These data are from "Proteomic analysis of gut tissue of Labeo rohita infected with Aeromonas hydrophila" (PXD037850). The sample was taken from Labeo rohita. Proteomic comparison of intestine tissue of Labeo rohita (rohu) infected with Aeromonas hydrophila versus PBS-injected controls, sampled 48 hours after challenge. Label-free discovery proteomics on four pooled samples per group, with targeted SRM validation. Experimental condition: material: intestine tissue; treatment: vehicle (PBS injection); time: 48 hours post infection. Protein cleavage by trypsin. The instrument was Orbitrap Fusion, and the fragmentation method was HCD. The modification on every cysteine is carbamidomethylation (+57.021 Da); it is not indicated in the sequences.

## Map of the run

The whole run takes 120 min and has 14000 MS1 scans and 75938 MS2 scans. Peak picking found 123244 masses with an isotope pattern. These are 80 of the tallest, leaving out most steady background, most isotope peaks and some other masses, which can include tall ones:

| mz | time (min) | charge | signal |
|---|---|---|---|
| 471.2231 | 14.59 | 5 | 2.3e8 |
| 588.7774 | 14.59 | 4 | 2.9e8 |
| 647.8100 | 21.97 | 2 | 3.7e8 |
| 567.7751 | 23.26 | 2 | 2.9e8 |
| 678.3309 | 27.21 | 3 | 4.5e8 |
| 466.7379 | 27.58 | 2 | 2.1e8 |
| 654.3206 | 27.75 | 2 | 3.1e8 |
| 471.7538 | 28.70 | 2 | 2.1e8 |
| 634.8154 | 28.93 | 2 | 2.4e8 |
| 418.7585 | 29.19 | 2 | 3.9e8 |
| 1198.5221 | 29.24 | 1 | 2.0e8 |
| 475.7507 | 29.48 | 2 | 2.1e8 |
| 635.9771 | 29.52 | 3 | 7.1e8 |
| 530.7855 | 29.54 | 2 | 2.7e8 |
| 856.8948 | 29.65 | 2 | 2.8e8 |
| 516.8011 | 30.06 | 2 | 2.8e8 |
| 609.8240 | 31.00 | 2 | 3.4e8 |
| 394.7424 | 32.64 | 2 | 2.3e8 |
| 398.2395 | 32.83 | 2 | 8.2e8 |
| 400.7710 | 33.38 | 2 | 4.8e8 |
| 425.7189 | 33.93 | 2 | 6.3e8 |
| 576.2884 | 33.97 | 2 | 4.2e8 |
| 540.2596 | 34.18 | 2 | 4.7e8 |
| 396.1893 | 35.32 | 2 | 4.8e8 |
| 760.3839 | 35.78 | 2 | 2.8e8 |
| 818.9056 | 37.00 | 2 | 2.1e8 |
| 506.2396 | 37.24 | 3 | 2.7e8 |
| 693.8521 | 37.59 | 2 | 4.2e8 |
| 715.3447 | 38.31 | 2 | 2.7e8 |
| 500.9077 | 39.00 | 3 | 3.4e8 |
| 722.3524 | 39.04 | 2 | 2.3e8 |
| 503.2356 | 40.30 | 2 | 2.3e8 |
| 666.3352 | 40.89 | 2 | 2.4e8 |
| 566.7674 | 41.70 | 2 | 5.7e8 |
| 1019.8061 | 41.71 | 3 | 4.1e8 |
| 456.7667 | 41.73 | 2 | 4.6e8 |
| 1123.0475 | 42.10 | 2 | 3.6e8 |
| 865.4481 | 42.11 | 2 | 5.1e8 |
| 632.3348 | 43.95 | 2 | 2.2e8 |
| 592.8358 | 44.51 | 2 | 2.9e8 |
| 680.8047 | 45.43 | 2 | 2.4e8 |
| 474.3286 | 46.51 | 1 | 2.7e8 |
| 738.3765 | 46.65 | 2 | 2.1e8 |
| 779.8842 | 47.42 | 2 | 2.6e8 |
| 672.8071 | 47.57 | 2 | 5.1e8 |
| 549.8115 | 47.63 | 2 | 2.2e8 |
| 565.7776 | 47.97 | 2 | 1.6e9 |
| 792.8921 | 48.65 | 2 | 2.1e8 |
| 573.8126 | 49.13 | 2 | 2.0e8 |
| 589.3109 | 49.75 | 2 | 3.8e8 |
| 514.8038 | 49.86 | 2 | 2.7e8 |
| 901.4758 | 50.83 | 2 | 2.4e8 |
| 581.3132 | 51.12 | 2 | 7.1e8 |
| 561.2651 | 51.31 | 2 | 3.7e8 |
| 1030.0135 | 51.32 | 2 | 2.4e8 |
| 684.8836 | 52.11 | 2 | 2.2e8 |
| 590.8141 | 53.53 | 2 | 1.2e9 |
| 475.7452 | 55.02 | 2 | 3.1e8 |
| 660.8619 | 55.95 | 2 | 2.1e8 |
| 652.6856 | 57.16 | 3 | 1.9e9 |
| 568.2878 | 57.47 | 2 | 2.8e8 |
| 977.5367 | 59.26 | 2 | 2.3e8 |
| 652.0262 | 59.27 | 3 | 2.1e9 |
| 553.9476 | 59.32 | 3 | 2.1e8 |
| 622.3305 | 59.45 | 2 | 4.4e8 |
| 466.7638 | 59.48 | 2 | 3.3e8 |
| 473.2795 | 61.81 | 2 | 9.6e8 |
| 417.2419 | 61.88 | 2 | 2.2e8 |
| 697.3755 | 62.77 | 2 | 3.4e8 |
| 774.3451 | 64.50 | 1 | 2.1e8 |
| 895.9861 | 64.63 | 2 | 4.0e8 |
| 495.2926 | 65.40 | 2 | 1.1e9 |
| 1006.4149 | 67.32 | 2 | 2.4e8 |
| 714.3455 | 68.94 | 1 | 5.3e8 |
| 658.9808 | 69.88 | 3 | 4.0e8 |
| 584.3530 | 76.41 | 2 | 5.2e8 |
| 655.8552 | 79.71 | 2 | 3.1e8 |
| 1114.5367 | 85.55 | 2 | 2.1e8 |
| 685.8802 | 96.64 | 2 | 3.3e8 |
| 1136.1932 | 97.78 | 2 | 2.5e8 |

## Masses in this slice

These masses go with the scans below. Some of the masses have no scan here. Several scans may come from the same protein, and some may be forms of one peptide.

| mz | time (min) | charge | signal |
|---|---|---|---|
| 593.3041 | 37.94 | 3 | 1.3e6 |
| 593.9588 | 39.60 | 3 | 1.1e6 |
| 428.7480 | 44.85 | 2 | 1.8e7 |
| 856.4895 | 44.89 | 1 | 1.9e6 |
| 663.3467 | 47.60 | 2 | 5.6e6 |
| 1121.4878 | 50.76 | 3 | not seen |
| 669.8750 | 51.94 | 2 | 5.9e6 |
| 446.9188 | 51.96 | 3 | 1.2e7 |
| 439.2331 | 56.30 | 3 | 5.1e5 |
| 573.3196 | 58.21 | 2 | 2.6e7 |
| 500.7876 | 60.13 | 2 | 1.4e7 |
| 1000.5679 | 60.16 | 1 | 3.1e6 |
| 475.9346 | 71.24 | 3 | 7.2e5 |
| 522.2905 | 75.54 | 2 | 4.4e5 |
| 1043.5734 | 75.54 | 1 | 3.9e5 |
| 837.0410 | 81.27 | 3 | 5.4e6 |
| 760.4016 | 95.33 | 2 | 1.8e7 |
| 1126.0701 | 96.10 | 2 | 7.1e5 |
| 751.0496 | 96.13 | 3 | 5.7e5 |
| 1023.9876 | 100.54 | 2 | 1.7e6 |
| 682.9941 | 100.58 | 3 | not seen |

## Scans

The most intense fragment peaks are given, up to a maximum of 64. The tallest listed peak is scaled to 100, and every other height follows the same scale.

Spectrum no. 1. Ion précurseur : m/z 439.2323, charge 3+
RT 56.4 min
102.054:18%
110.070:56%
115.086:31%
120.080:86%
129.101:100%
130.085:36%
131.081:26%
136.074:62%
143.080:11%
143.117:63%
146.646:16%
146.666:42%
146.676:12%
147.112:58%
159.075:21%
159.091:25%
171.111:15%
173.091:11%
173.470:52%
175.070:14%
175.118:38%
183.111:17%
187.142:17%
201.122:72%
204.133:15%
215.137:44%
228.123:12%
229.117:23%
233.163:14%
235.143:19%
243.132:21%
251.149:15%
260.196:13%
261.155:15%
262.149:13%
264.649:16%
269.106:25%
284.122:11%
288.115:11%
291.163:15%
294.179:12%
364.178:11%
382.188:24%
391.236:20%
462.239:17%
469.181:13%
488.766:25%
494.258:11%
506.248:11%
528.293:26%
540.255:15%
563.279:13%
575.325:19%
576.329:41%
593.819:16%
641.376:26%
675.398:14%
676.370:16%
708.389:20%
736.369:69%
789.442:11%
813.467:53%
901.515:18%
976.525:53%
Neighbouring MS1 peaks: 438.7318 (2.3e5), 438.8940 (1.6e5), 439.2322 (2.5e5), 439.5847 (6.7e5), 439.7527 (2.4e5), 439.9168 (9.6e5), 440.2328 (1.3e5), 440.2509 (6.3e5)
Marked peaks: -
Putative peptide: unassigned

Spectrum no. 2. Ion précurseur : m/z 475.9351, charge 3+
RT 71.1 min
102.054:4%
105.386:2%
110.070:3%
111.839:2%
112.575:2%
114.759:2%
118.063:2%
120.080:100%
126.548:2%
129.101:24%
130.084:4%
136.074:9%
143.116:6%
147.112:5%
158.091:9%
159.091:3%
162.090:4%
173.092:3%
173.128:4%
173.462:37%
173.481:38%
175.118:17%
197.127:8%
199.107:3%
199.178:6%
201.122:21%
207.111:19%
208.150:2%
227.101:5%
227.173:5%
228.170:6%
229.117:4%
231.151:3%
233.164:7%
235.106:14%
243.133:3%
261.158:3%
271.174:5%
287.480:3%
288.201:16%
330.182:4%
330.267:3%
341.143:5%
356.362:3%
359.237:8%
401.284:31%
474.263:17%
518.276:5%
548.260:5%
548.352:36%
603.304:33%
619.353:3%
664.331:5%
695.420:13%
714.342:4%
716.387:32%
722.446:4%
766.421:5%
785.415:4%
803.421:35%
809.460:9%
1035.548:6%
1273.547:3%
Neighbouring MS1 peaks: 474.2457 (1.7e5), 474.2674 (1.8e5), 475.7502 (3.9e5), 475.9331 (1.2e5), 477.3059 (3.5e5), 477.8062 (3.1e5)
Marked peaks:
mz,ion
175.118,y1
288.201,y2
401.284,y3
548.352,y4
695.420,y5
809.460,y6
1035.548,y8
518.276,y8²⁺
228.170,b2
158.091,y1-NH3
271.174,y2-NH3
714.342,b6-NH3
341.143,internal-PEN
102.054,E immonium
120.080,F immonium
136.074,Y immonium
Putative peptide: VKYPENFFLLR
Confidence: 99%

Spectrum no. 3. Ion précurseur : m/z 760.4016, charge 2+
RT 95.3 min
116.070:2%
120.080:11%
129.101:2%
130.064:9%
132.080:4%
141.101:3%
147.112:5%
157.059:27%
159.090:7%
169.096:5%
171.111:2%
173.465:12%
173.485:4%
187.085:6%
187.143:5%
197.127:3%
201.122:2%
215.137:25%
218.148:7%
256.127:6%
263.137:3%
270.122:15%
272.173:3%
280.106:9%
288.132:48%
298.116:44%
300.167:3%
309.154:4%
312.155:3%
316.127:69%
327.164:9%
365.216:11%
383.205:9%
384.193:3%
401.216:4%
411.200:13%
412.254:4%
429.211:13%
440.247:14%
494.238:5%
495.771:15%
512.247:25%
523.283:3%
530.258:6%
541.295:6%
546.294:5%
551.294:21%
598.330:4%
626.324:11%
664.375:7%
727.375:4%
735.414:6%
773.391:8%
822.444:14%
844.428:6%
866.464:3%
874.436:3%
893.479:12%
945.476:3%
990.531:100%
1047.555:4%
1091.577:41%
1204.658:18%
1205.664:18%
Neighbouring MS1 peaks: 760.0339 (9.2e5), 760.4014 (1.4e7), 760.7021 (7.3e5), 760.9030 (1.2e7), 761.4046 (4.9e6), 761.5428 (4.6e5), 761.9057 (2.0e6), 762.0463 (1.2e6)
Marked peaks:
mz,ion
147.112,y1
218.148,y2
365.216,y3
551.294,y4
664.375,y5
735.414,y6
822.444,y7
893.479,y8
990.531,y9
495.771,y9²⁺
1091.577,y10
546.294,y10²⁺
1204.658,y11
316.127,b2
429.211,b3
530.258,b4
129.101,y1-H2O
201.122,y2-NH3
298.116,b2-H2O
411.200,b3-H2O
512.247,b4-H2O
288.132,a2
401.216,a3
141.101,internal-PA-CO
169.096,internal-PA
187.143,internal-IT-CO
197.127,internal-IT-H2O
215.137,internal-IT
256.127,internal-PAS
272.173,internal-WI-CO
300.167,internal-WI
327.164,internal-PASA
440.247,internal-PASAL
626.324,internal-PASALW
120.080,F immonium
159.090,W immonium
1205.664,y11+i
Putative peptide: EWITPASALWFAK
Confidence: 99%

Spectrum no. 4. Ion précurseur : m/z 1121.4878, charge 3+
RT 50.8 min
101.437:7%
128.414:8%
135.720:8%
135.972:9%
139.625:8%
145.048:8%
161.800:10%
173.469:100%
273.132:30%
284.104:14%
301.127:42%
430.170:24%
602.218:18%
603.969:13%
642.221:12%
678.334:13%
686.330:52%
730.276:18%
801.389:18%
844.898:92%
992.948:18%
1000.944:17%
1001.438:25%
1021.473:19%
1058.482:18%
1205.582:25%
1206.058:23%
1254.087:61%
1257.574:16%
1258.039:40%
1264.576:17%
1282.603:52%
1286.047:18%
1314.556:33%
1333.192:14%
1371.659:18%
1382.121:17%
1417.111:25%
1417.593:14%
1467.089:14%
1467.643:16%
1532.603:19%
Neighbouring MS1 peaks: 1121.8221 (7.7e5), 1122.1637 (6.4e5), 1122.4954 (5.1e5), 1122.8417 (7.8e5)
Marked peaks:
mz,ion
678.334,y6
1264.576,y12
1000.944,y18²⁺
1257.574,y24²⁺
1286.047,y25²⁺
1314.556,y26²⁺
301.127,b2
430.170,b3
284.104,b2-NH3
273.132,a2
1001.438,y18²⁺+i
Putative peptide: NWETGFGGPGASSNPCSQTYHGPSAHSESEVK
Confidence: 90%

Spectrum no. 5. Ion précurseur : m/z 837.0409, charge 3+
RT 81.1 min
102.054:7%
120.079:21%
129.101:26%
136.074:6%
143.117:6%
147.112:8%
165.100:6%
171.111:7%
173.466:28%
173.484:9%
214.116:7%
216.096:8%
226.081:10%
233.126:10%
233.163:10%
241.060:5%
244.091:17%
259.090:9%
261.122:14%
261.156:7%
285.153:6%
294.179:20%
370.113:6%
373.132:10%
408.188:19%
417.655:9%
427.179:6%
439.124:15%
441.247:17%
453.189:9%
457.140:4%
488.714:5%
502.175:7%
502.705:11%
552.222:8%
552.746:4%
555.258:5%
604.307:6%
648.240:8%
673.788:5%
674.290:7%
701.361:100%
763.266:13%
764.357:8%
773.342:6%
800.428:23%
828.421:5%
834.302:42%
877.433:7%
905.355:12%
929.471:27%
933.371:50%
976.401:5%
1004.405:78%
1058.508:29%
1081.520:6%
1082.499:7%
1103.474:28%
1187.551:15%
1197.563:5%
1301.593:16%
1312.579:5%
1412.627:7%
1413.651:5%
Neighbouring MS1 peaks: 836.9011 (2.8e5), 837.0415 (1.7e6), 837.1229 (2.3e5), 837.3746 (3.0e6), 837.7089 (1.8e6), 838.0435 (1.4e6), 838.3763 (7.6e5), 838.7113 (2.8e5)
Marked peaks: -
Putative peptide: none found

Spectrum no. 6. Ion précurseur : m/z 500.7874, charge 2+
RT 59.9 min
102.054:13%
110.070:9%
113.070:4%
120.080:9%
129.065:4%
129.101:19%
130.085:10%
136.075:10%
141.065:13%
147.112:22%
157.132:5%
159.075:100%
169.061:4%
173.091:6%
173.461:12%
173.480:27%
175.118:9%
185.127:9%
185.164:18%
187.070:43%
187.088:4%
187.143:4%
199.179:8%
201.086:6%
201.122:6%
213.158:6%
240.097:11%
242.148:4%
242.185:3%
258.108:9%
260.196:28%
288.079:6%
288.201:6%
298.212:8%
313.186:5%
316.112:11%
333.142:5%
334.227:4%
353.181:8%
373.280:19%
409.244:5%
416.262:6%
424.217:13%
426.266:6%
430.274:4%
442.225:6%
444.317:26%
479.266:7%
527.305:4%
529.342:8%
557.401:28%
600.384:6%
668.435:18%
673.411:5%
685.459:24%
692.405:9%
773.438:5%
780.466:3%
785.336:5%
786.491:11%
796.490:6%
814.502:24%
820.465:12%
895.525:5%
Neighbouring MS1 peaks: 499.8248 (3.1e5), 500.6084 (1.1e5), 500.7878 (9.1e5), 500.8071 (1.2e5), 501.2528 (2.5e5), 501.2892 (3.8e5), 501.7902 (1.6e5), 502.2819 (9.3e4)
Marked peaks:
mz,ion
147.112,y1
260.196,y2
373.280,y3
444.317,y4
557.401,y5
685.459,y6
814.502,y7
187.070,b2
316.112,b3
129.101,y1-H2O
130.085,y1-NH3
242.185,y2-H2O
668.435,y6-NH3
796.490,y7-H2O
169.061,b2-H2O
159.075,a2
157.132,internal-IA-CO
173.091,internal-AE-CO
185.127,internal-IA
201.086,internal-AE
240.097,internal-EQ-H2O
242.148,internal-QI
258.108,internal-EQ
298.212,internal-IAL
313.186,internal-QIA
442.225,internal-AEQI
102.054,E immonium
Putative peptide: DAEQIALLK
Confidence: 99%
Apparently also in the isolation window: DGDLAVALAR (2+), giving y1 175.118, b3 288.079, y4 430.274, y5 529.342, y6 600.384

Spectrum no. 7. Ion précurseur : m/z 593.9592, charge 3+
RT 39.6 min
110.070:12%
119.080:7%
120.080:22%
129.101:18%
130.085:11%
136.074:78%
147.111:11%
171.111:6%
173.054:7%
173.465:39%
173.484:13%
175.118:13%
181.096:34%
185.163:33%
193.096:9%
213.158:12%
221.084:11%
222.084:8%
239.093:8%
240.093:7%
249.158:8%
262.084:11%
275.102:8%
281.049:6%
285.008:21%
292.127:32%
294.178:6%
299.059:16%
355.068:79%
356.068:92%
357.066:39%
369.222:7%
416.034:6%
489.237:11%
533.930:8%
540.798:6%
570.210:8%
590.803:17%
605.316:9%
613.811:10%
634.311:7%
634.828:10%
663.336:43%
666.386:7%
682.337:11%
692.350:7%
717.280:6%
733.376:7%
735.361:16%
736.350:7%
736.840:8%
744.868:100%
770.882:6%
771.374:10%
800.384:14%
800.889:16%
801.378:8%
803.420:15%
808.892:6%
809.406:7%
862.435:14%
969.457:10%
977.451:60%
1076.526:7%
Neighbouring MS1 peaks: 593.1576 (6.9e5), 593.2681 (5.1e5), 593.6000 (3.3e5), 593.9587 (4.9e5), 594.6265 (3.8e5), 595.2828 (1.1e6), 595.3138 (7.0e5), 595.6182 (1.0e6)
Marked peaks:
mz,ion
175.118,y1
369.222,y3
666.386,y6
540.798,y10²⁺
634.828,y12²⁺
663.336,y13²⁺
744.868,y14²⁺
808.892,y15²⁺
292.127,b2
736.350,y14-NH3²⁺
800.384,y15-NH3²⁺
275.102,b2-NH3
136.074,Y immonium
800.889,y15-NH3²⁺+i
Putative peptide: YQYGGMNSGRPVTPPR
Confidence: 99%

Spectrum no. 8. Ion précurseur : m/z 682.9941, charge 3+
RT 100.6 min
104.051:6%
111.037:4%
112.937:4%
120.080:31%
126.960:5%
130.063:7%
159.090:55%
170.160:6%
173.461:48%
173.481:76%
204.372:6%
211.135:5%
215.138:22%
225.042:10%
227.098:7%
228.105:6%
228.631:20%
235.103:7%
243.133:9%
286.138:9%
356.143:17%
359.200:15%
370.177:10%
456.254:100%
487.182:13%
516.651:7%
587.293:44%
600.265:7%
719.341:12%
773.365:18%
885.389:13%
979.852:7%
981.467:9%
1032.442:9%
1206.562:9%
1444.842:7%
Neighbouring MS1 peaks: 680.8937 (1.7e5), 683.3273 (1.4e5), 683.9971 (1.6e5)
Marked peaks:
mz,ion
359.200,y3
456.254,y4
228.631,y4²⁺
587.293,y5
773.365,y6
243.133,b2
215.138,a2
286.138,internal-GLD
356.143,internal-PEE
487.182,internal-PEEM
600.265,internal-PEEML
104.051,M immonium
120.080,F immonium
159.090,W immonium
Putative peptide: ELPEEMLGLDFWMPPSR
Confidence: 90%

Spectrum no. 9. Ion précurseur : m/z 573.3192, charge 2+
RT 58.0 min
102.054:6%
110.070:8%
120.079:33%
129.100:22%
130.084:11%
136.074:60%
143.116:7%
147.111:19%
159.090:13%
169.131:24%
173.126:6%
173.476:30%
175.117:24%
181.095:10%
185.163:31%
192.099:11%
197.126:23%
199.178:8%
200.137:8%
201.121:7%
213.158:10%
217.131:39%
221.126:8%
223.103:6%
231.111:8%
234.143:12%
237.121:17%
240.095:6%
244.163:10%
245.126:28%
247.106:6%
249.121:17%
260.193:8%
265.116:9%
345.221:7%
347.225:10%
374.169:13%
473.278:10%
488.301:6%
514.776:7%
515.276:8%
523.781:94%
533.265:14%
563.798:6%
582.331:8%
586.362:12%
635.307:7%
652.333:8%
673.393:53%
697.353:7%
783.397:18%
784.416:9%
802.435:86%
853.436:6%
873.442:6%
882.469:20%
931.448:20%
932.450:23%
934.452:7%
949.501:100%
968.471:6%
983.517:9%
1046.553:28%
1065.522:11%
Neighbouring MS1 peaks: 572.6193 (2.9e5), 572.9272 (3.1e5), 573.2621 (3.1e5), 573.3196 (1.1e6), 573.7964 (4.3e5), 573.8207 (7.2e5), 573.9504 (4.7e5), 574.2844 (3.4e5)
Marked peaks:
mz,ion
175.117,y1
345.221,y3
473.278,y4
586.362,y5
673.393,y6
802.435,y7
949.501,y8
1046.553,y9
523.781,y9²⁺
197.126,b2
514.776,y9-H2O²⁺
783.397,b7-H2O
169.131,a2
173.126,internal-SL-CO
201.121,internal-SL
217.131,internal-PF-CO
245.126,internal-PF
374.169,internal-PFE
102.054,E immonium
120.079,F immonium
515.276,y9-H2O²⁺+i
Putative peptide: VPFESLQAVR
Confidence: 99%

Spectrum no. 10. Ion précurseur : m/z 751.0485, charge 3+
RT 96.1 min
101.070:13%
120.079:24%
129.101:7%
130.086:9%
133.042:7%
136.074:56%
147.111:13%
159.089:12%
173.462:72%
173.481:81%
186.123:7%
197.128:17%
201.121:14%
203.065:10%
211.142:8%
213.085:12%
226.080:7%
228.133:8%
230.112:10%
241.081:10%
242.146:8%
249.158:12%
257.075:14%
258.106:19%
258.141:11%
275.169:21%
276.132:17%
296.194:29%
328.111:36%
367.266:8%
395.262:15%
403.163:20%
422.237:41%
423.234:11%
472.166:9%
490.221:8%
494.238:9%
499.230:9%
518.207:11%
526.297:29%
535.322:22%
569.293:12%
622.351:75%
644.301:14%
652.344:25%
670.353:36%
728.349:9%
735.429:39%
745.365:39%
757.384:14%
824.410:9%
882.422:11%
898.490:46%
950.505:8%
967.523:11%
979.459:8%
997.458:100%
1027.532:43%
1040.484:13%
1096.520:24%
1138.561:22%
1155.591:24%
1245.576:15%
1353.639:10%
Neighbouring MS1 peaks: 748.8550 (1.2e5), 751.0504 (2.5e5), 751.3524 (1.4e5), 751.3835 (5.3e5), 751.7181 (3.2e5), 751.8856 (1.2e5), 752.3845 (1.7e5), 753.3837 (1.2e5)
Marked peaks:
mz,ion
147.111,y1
275.169,y2
422.237,y3
535.322,y4
622.351,y5
735.429,y6
898.490,y7
1027.532,y8
1155.591,y9
197.128,b2
296.194,b3
395.262,b4
526.297,b5
670.353,b7
882.422,b9
997.458,b10
1096.520,b11
1353.639,b13
129.101,y1-H2O
130.086,y1-NH3
258.141,y2-NH3
1138.561,y9-NH3
569.293,y9-H2O²⁺
652.344,b7-H2O
979.459,b10-H2O
367.266,a4
745.365,p-NH3³⁺
201.121,internal-IS
213.085,internal-PD
228.133,internal-VQ
230.112,internal-QE-CO
258.106,internal-QE
276.132,internal-FQ
328.111,internal-PDD
101.070,Q immonium
120.079,F immonium
136.074,Y immonium
Putative peptide: VPVVMGSPDDVQEYISIFQK
Confidence: 98%

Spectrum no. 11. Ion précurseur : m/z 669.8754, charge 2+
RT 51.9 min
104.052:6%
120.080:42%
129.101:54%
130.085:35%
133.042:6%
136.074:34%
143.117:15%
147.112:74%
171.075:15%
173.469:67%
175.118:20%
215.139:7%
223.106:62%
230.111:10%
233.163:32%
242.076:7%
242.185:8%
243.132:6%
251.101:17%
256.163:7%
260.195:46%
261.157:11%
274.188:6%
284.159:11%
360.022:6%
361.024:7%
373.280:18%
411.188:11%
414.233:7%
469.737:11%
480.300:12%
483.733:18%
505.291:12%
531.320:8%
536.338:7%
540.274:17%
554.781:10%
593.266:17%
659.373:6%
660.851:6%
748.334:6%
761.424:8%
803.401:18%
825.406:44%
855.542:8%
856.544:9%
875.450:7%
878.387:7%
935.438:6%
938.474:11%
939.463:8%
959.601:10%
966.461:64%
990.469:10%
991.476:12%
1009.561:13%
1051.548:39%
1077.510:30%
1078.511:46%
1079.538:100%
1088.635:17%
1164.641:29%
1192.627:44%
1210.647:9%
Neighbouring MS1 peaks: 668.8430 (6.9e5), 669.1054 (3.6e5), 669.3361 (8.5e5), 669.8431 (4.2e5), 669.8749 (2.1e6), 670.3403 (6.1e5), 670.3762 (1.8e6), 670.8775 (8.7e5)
Marked peaks:
mz,ion
147.112,y1
260.195,y2
373.280,y3
536.338,y4
959.601,y8
480.300,y8²⁺
1088.635,y9
251.101,b2
593.266,b5
803.401,b7
966.461,b8
483.733,b8²⁺
1079.538,b9
540.274,b9²⁺
1192.627,b10
129.101,y1-H2O
130.085,y1-NH3
242.185,y2-H2O
223.106,a2
1051.548,a9
136.074,Y immonium
Putative peptide: SYEGRPLYLLK
Confidence: 99%

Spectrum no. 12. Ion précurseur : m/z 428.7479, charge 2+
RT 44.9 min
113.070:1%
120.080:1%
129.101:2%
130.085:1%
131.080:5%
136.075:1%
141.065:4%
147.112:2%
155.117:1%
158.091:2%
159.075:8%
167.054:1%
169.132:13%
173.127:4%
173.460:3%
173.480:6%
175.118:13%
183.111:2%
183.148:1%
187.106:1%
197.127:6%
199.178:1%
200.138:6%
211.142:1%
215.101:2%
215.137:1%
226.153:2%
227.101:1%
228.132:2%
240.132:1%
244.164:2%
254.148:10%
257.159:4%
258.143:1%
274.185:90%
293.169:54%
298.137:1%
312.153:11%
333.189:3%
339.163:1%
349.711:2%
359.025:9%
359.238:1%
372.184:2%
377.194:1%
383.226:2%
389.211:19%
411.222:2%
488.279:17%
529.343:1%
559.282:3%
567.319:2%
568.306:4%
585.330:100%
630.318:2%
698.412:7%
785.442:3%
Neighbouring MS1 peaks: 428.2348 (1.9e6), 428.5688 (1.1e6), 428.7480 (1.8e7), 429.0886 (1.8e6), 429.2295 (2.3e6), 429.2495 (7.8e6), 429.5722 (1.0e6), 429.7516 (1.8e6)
Marked peaks:
mz,ion
175.118,y1
274.185,y2
389.211,y3
488.279,y4
585.330,y5
293.169,y5²⁺
698.412,y6
349.711,y6²⁺
785.442,y7
159.075,b2
158.091,y1-NH3
257.159,y2-NH3
372.184,y3-NH3
567.319,y5-H2O
568.306,y5-NH3
141.065,b2-H2O
254.148,b3-H2O
131.080,a2
244.164,a3
169.132,internal-PV-CO
183.148,internal-LP-CO
187.106,internal-VD-CO
197.127,internal-PV
211.142,internal-LP
215.101,internal-VD
312.153,internal-PVD
411.222,internal-PVDV
Putative peptide: ASLPVDVR
Confidence: 99%

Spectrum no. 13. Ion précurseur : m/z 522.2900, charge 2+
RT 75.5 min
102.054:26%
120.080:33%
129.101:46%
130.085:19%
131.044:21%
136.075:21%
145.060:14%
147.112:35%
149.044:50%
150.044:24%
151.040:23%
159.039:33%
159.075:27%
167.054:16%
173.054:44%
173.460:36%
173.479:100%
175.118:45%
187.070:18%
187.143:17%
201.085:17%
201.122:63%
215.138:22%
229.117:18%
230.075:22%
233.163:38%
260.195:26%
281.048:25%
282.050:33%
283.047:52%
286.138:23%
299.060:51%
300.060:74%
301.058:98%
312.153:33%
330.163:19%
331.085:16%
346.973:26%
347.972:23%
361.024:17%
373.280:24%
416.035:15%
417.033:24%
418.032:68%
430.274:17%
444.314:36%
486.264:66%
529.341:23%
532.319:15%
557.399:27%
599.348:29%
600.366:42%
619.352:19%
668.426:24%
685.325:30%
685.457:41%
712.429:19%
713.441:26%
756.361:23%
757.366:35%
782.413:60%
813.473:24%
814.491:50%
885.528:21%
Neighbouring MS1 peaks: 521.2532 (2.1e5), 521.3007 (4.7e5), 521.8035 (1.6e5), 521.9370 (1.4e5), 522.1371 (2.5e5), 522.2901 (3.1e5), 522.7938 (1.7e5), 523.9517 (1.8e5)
Compared with scan 6, the neutral mass is about 43.01 Da heavier. Shared peaks include scan 6's y1, y2, y3, y4, y5, y6 and y7. Moved by the same mass: scan 6's b2 to 230.075.
Marked peaks:
mz,ion
147.112,y1
260.195,y2
373.280,y3
444.314,y4
557.399,y5
685.457,y6
814.491,y7
885.528,y8
159.039,b1
230.075,b2
129.101,y1-H2O
130.085,y1-NH3
668.426,y6-NH3
131.044,a1
102.054,E immonium
Putative peptide: (carb)-DAEQIALLK
Confidence: 85%

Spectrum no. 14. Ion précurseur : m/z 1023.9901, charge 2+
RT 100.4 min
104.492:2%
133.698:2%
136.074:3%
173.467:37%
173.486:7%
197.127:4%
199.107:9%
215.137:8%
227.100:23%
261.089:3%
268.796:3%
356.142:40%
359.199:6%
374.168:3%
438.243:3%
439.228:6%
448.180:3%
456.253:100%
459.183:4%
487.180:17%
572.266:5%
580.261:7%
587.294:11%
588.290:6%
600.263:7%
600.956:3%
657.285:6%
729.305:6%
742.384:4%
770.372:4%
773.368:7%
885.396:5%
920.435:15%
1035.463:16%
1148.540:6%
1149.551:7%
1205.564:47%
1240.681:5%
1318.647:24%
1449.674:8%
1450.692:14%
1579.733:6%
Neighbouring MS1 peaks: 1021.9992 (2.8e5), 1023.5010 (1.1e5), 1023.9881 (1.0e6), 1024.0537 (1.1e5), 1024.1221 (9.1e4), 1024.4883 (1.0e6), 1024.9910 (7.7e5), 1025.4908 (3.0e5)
The same neutral mass as scan 8, in a different charge state and at about the same time. Shared peaks include scan 8's y3, y4, y5 and y6.
Marked peaks:
mz,ion
359.199,y3
456.253,y4
587.294,y5
773.368,y6
920.435,y7
1035.463,y8
1148.540,y9
1205.564,y10
1318.647,y11
1449.674,y12
729.305,b6
438.243,y4-H2O
439.228,y4-NH3
580.261,b5-H2O
215.137,a2
199.107,internal-PE-CO
227.100,internal-PE
261.089,internal-EM
356.142,internal-PEE
374.168,internal-EML
487.180,internal-PEEM
600.263,internal-PEEML
657.285,internal-PEEMLG
1149.551,y9+i
Putative peptide: ELPEEMLGLDFWMPPSR
Confidence: 99%

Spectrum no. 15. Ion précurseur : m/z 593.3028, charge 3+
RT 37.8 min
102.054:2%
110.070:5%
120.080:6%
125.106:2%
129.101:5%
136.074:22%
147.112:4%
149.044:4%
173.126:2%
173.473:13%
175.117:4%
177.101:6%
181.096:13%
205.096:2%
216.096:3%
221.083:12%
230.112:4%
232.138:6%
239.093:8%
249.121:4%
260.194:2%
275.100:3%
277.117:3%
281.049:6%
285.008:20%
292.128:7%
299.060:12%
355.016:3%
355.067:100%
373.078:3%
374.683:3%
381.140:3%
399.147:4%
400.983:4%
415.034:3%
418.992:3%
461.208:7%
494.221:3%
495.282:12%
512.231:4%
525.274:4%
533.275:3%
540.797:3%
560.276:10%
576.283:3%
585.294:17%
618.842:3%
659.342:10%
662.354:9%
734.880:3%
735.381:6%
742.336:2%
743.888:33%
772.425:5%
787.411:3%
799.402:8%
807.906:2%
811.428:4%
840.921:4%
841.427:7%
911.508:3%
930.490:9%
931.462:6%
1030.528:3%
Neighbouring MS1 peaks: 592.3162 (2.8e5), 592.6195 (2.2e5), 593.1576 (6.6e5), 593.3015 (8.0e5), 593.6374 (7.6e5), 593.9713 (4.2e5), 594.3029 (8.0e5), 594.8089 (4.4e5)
Marked peaks:
mz,ion
175.117,y1
540.797,y10²⁺
618.842,y12²⁺
662.354,y13²⁺
743.888,y14²⁺
292.128,b2
734.880,y14-H2O²⁺
735.381,y14-NH3²⁺
799.402,y15-NH3²⁺
275.100,b2-NH3
136.074,Y immonium
Putative peptide: YQYSGVNSGRPVTPPR
Confidence: 90%

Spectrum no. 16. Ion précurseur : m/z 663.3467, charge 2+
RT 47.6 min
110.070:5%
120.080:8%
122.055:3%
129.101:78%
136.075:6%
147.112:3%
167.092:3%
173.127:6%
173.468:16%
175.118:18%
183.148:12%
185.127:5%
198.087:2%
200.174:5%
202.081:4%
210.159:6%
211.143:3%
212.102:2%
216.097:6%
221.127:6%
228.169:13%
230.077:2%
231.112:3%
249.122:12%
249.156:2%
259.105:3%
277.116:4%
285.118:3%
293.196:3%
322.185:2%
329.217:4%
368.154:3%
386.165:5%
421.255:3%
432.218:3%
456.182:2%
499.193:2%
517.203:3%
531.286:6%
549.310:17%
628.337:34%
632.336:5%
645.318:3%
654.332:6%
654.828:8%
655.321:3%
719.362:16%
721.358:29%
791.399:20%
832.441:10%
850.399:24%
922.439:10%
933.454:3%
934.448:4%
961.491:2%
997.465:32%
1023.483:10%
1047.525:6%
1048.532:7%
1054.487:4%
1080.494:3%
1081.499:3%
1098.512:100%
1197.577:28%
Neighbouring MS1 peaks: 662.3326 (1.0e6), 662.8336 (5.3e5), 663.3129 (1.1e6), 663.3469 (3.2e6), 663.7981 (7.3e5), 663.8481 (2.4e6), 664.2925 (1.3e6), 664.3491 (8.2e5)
Marked peaks:
mz,ion
175.118,y1
322.185,y2
421.255,y3
549.310,y4
721.358,y6
850.399,y7
997.465,y8
1098.512,y9
1197.577,y10
228.169,b2
329.217,b3
1080.494,y9-H2O
210.159,b2-H2O
211.143,b2-NH3
645.318,b6-NH3
200.174,a2
654.332,p-H2O²⁺
654.828,p-NH3²⁺
221.127,internal-TF-CO
231.112,internal-TF-H2O
249.122,internal-TF
259.105,internal-FE-H2O
277.116,internal-FE
120.080,F immonium
1081.499,y9-H2O+i
Putative peptide: KVTFEGDQVFR
Confidence: 99%

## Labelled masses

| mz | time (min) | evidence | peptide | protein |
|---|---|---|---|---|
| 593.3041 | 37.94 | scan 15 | YQYSGVNSGRPVTPPR | Serine/threonine-protein phosphatase (A0A498NFA7) |
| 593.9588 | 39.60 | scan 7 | YQYGGMNSGRPVTPPR | a variant or close relative of Serine/threonine-protein phosphatase (A0A498NFA7) |
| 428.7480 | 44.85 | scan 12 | ASLPVDVR | Carboxypeptidase A1 (A0A498NWE3) |
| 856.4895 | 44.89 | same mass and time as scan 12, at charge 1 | ASLPVDVR | Carboxypeptidase A1 (A0A498NWE3) |
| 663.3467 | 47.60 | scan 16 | KVTFEGDQVFR | Carboxypeptidase A1 (A0A498NWE3) |
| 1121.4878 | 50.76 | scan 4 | NWETGFGGPGASSNPCSQTYHGPSAHSESEVK | Carboxypeptidase A1 (A0A498NWE3) |
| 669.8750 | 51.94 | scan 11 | SYEGRPLYLLK | Carboxypeptidase A1 (A0A498NWE3) |
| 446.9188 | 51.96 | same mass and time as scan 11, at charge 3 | SYEGRPLYLLK | Carboxypeptidase A1 (A0A498NWE3) |
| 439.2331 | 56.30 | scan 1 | unlabelled | - |
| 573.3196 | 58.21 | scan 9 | VPFESLQAVR | Carboxypeptidase A1 (A0A498NWE3) |
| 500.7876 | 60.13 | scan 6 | DAEQIALLK | Carboxypeptidase A1 (A0A498NWE3) |
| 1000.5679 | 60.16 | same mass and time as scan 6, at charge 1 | DAEQIALLK | Carboxypeptidase A1 (A0A498NWE3) |
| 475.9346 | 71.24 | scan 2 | VKYPENFFLLR | a variant or close relative of Serine/threonine-protein phosphatase (A0A498NFA7) |
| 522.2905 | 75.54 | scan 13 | (carb)-DAEQIALLK | Carboxypeptidase A1 (A0A498NWE3) |
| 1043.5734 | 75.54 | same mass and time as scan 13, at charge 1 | (carb)-DAEQIALLK | Carboxypeptidase A1 (A0A498NWE3) |
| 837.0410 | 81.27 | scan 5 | unlabelled | - |
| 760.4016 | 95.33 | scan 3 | EWITPASALWFAK | Carboxypeptidase A1 (A0A498NWE3) |
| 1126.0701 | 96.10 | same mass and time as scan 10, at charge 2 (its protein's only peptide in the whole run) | VPVVMGSPDDVQEYISIFQK | Fructose-1,6-bisphosphatase 1 (A0A498NQC6) (rests on one peptide) |
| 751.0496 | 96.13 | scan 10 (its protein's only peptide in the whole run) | VPVVMGSPDDVQEYISIFQK | Fructose-1,6-bisphosphatase 1 (A0A498NQC6) (rests on one peptide) |
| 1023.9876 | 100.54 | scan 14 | ELPEEMLGLDFWMPPSR | Carboxypeptidase A1 (A0A498NWE3) |
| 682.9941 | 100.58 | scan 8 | ELPEEMLGLDFWMPPSR | Carboxypeptidase A1 (A0A498NWE3) |

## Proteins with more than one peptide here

- Scans 2, 7 and 15: 3 peptides of Serine/threonine-protein phosphatase (ROHU_018117, A0A498NFA7) or of its close relatives.
- Scans 3, 4, 6, 8, 9, 11, 12, 13, 14 and 16: 8 peptides of Carboxypeptidase A1 (ROHU_007428, A0A498NWE3). These scans cover residues 17-27, 32-75, 150-160, 180-192 and 254-285 of its 417 residues.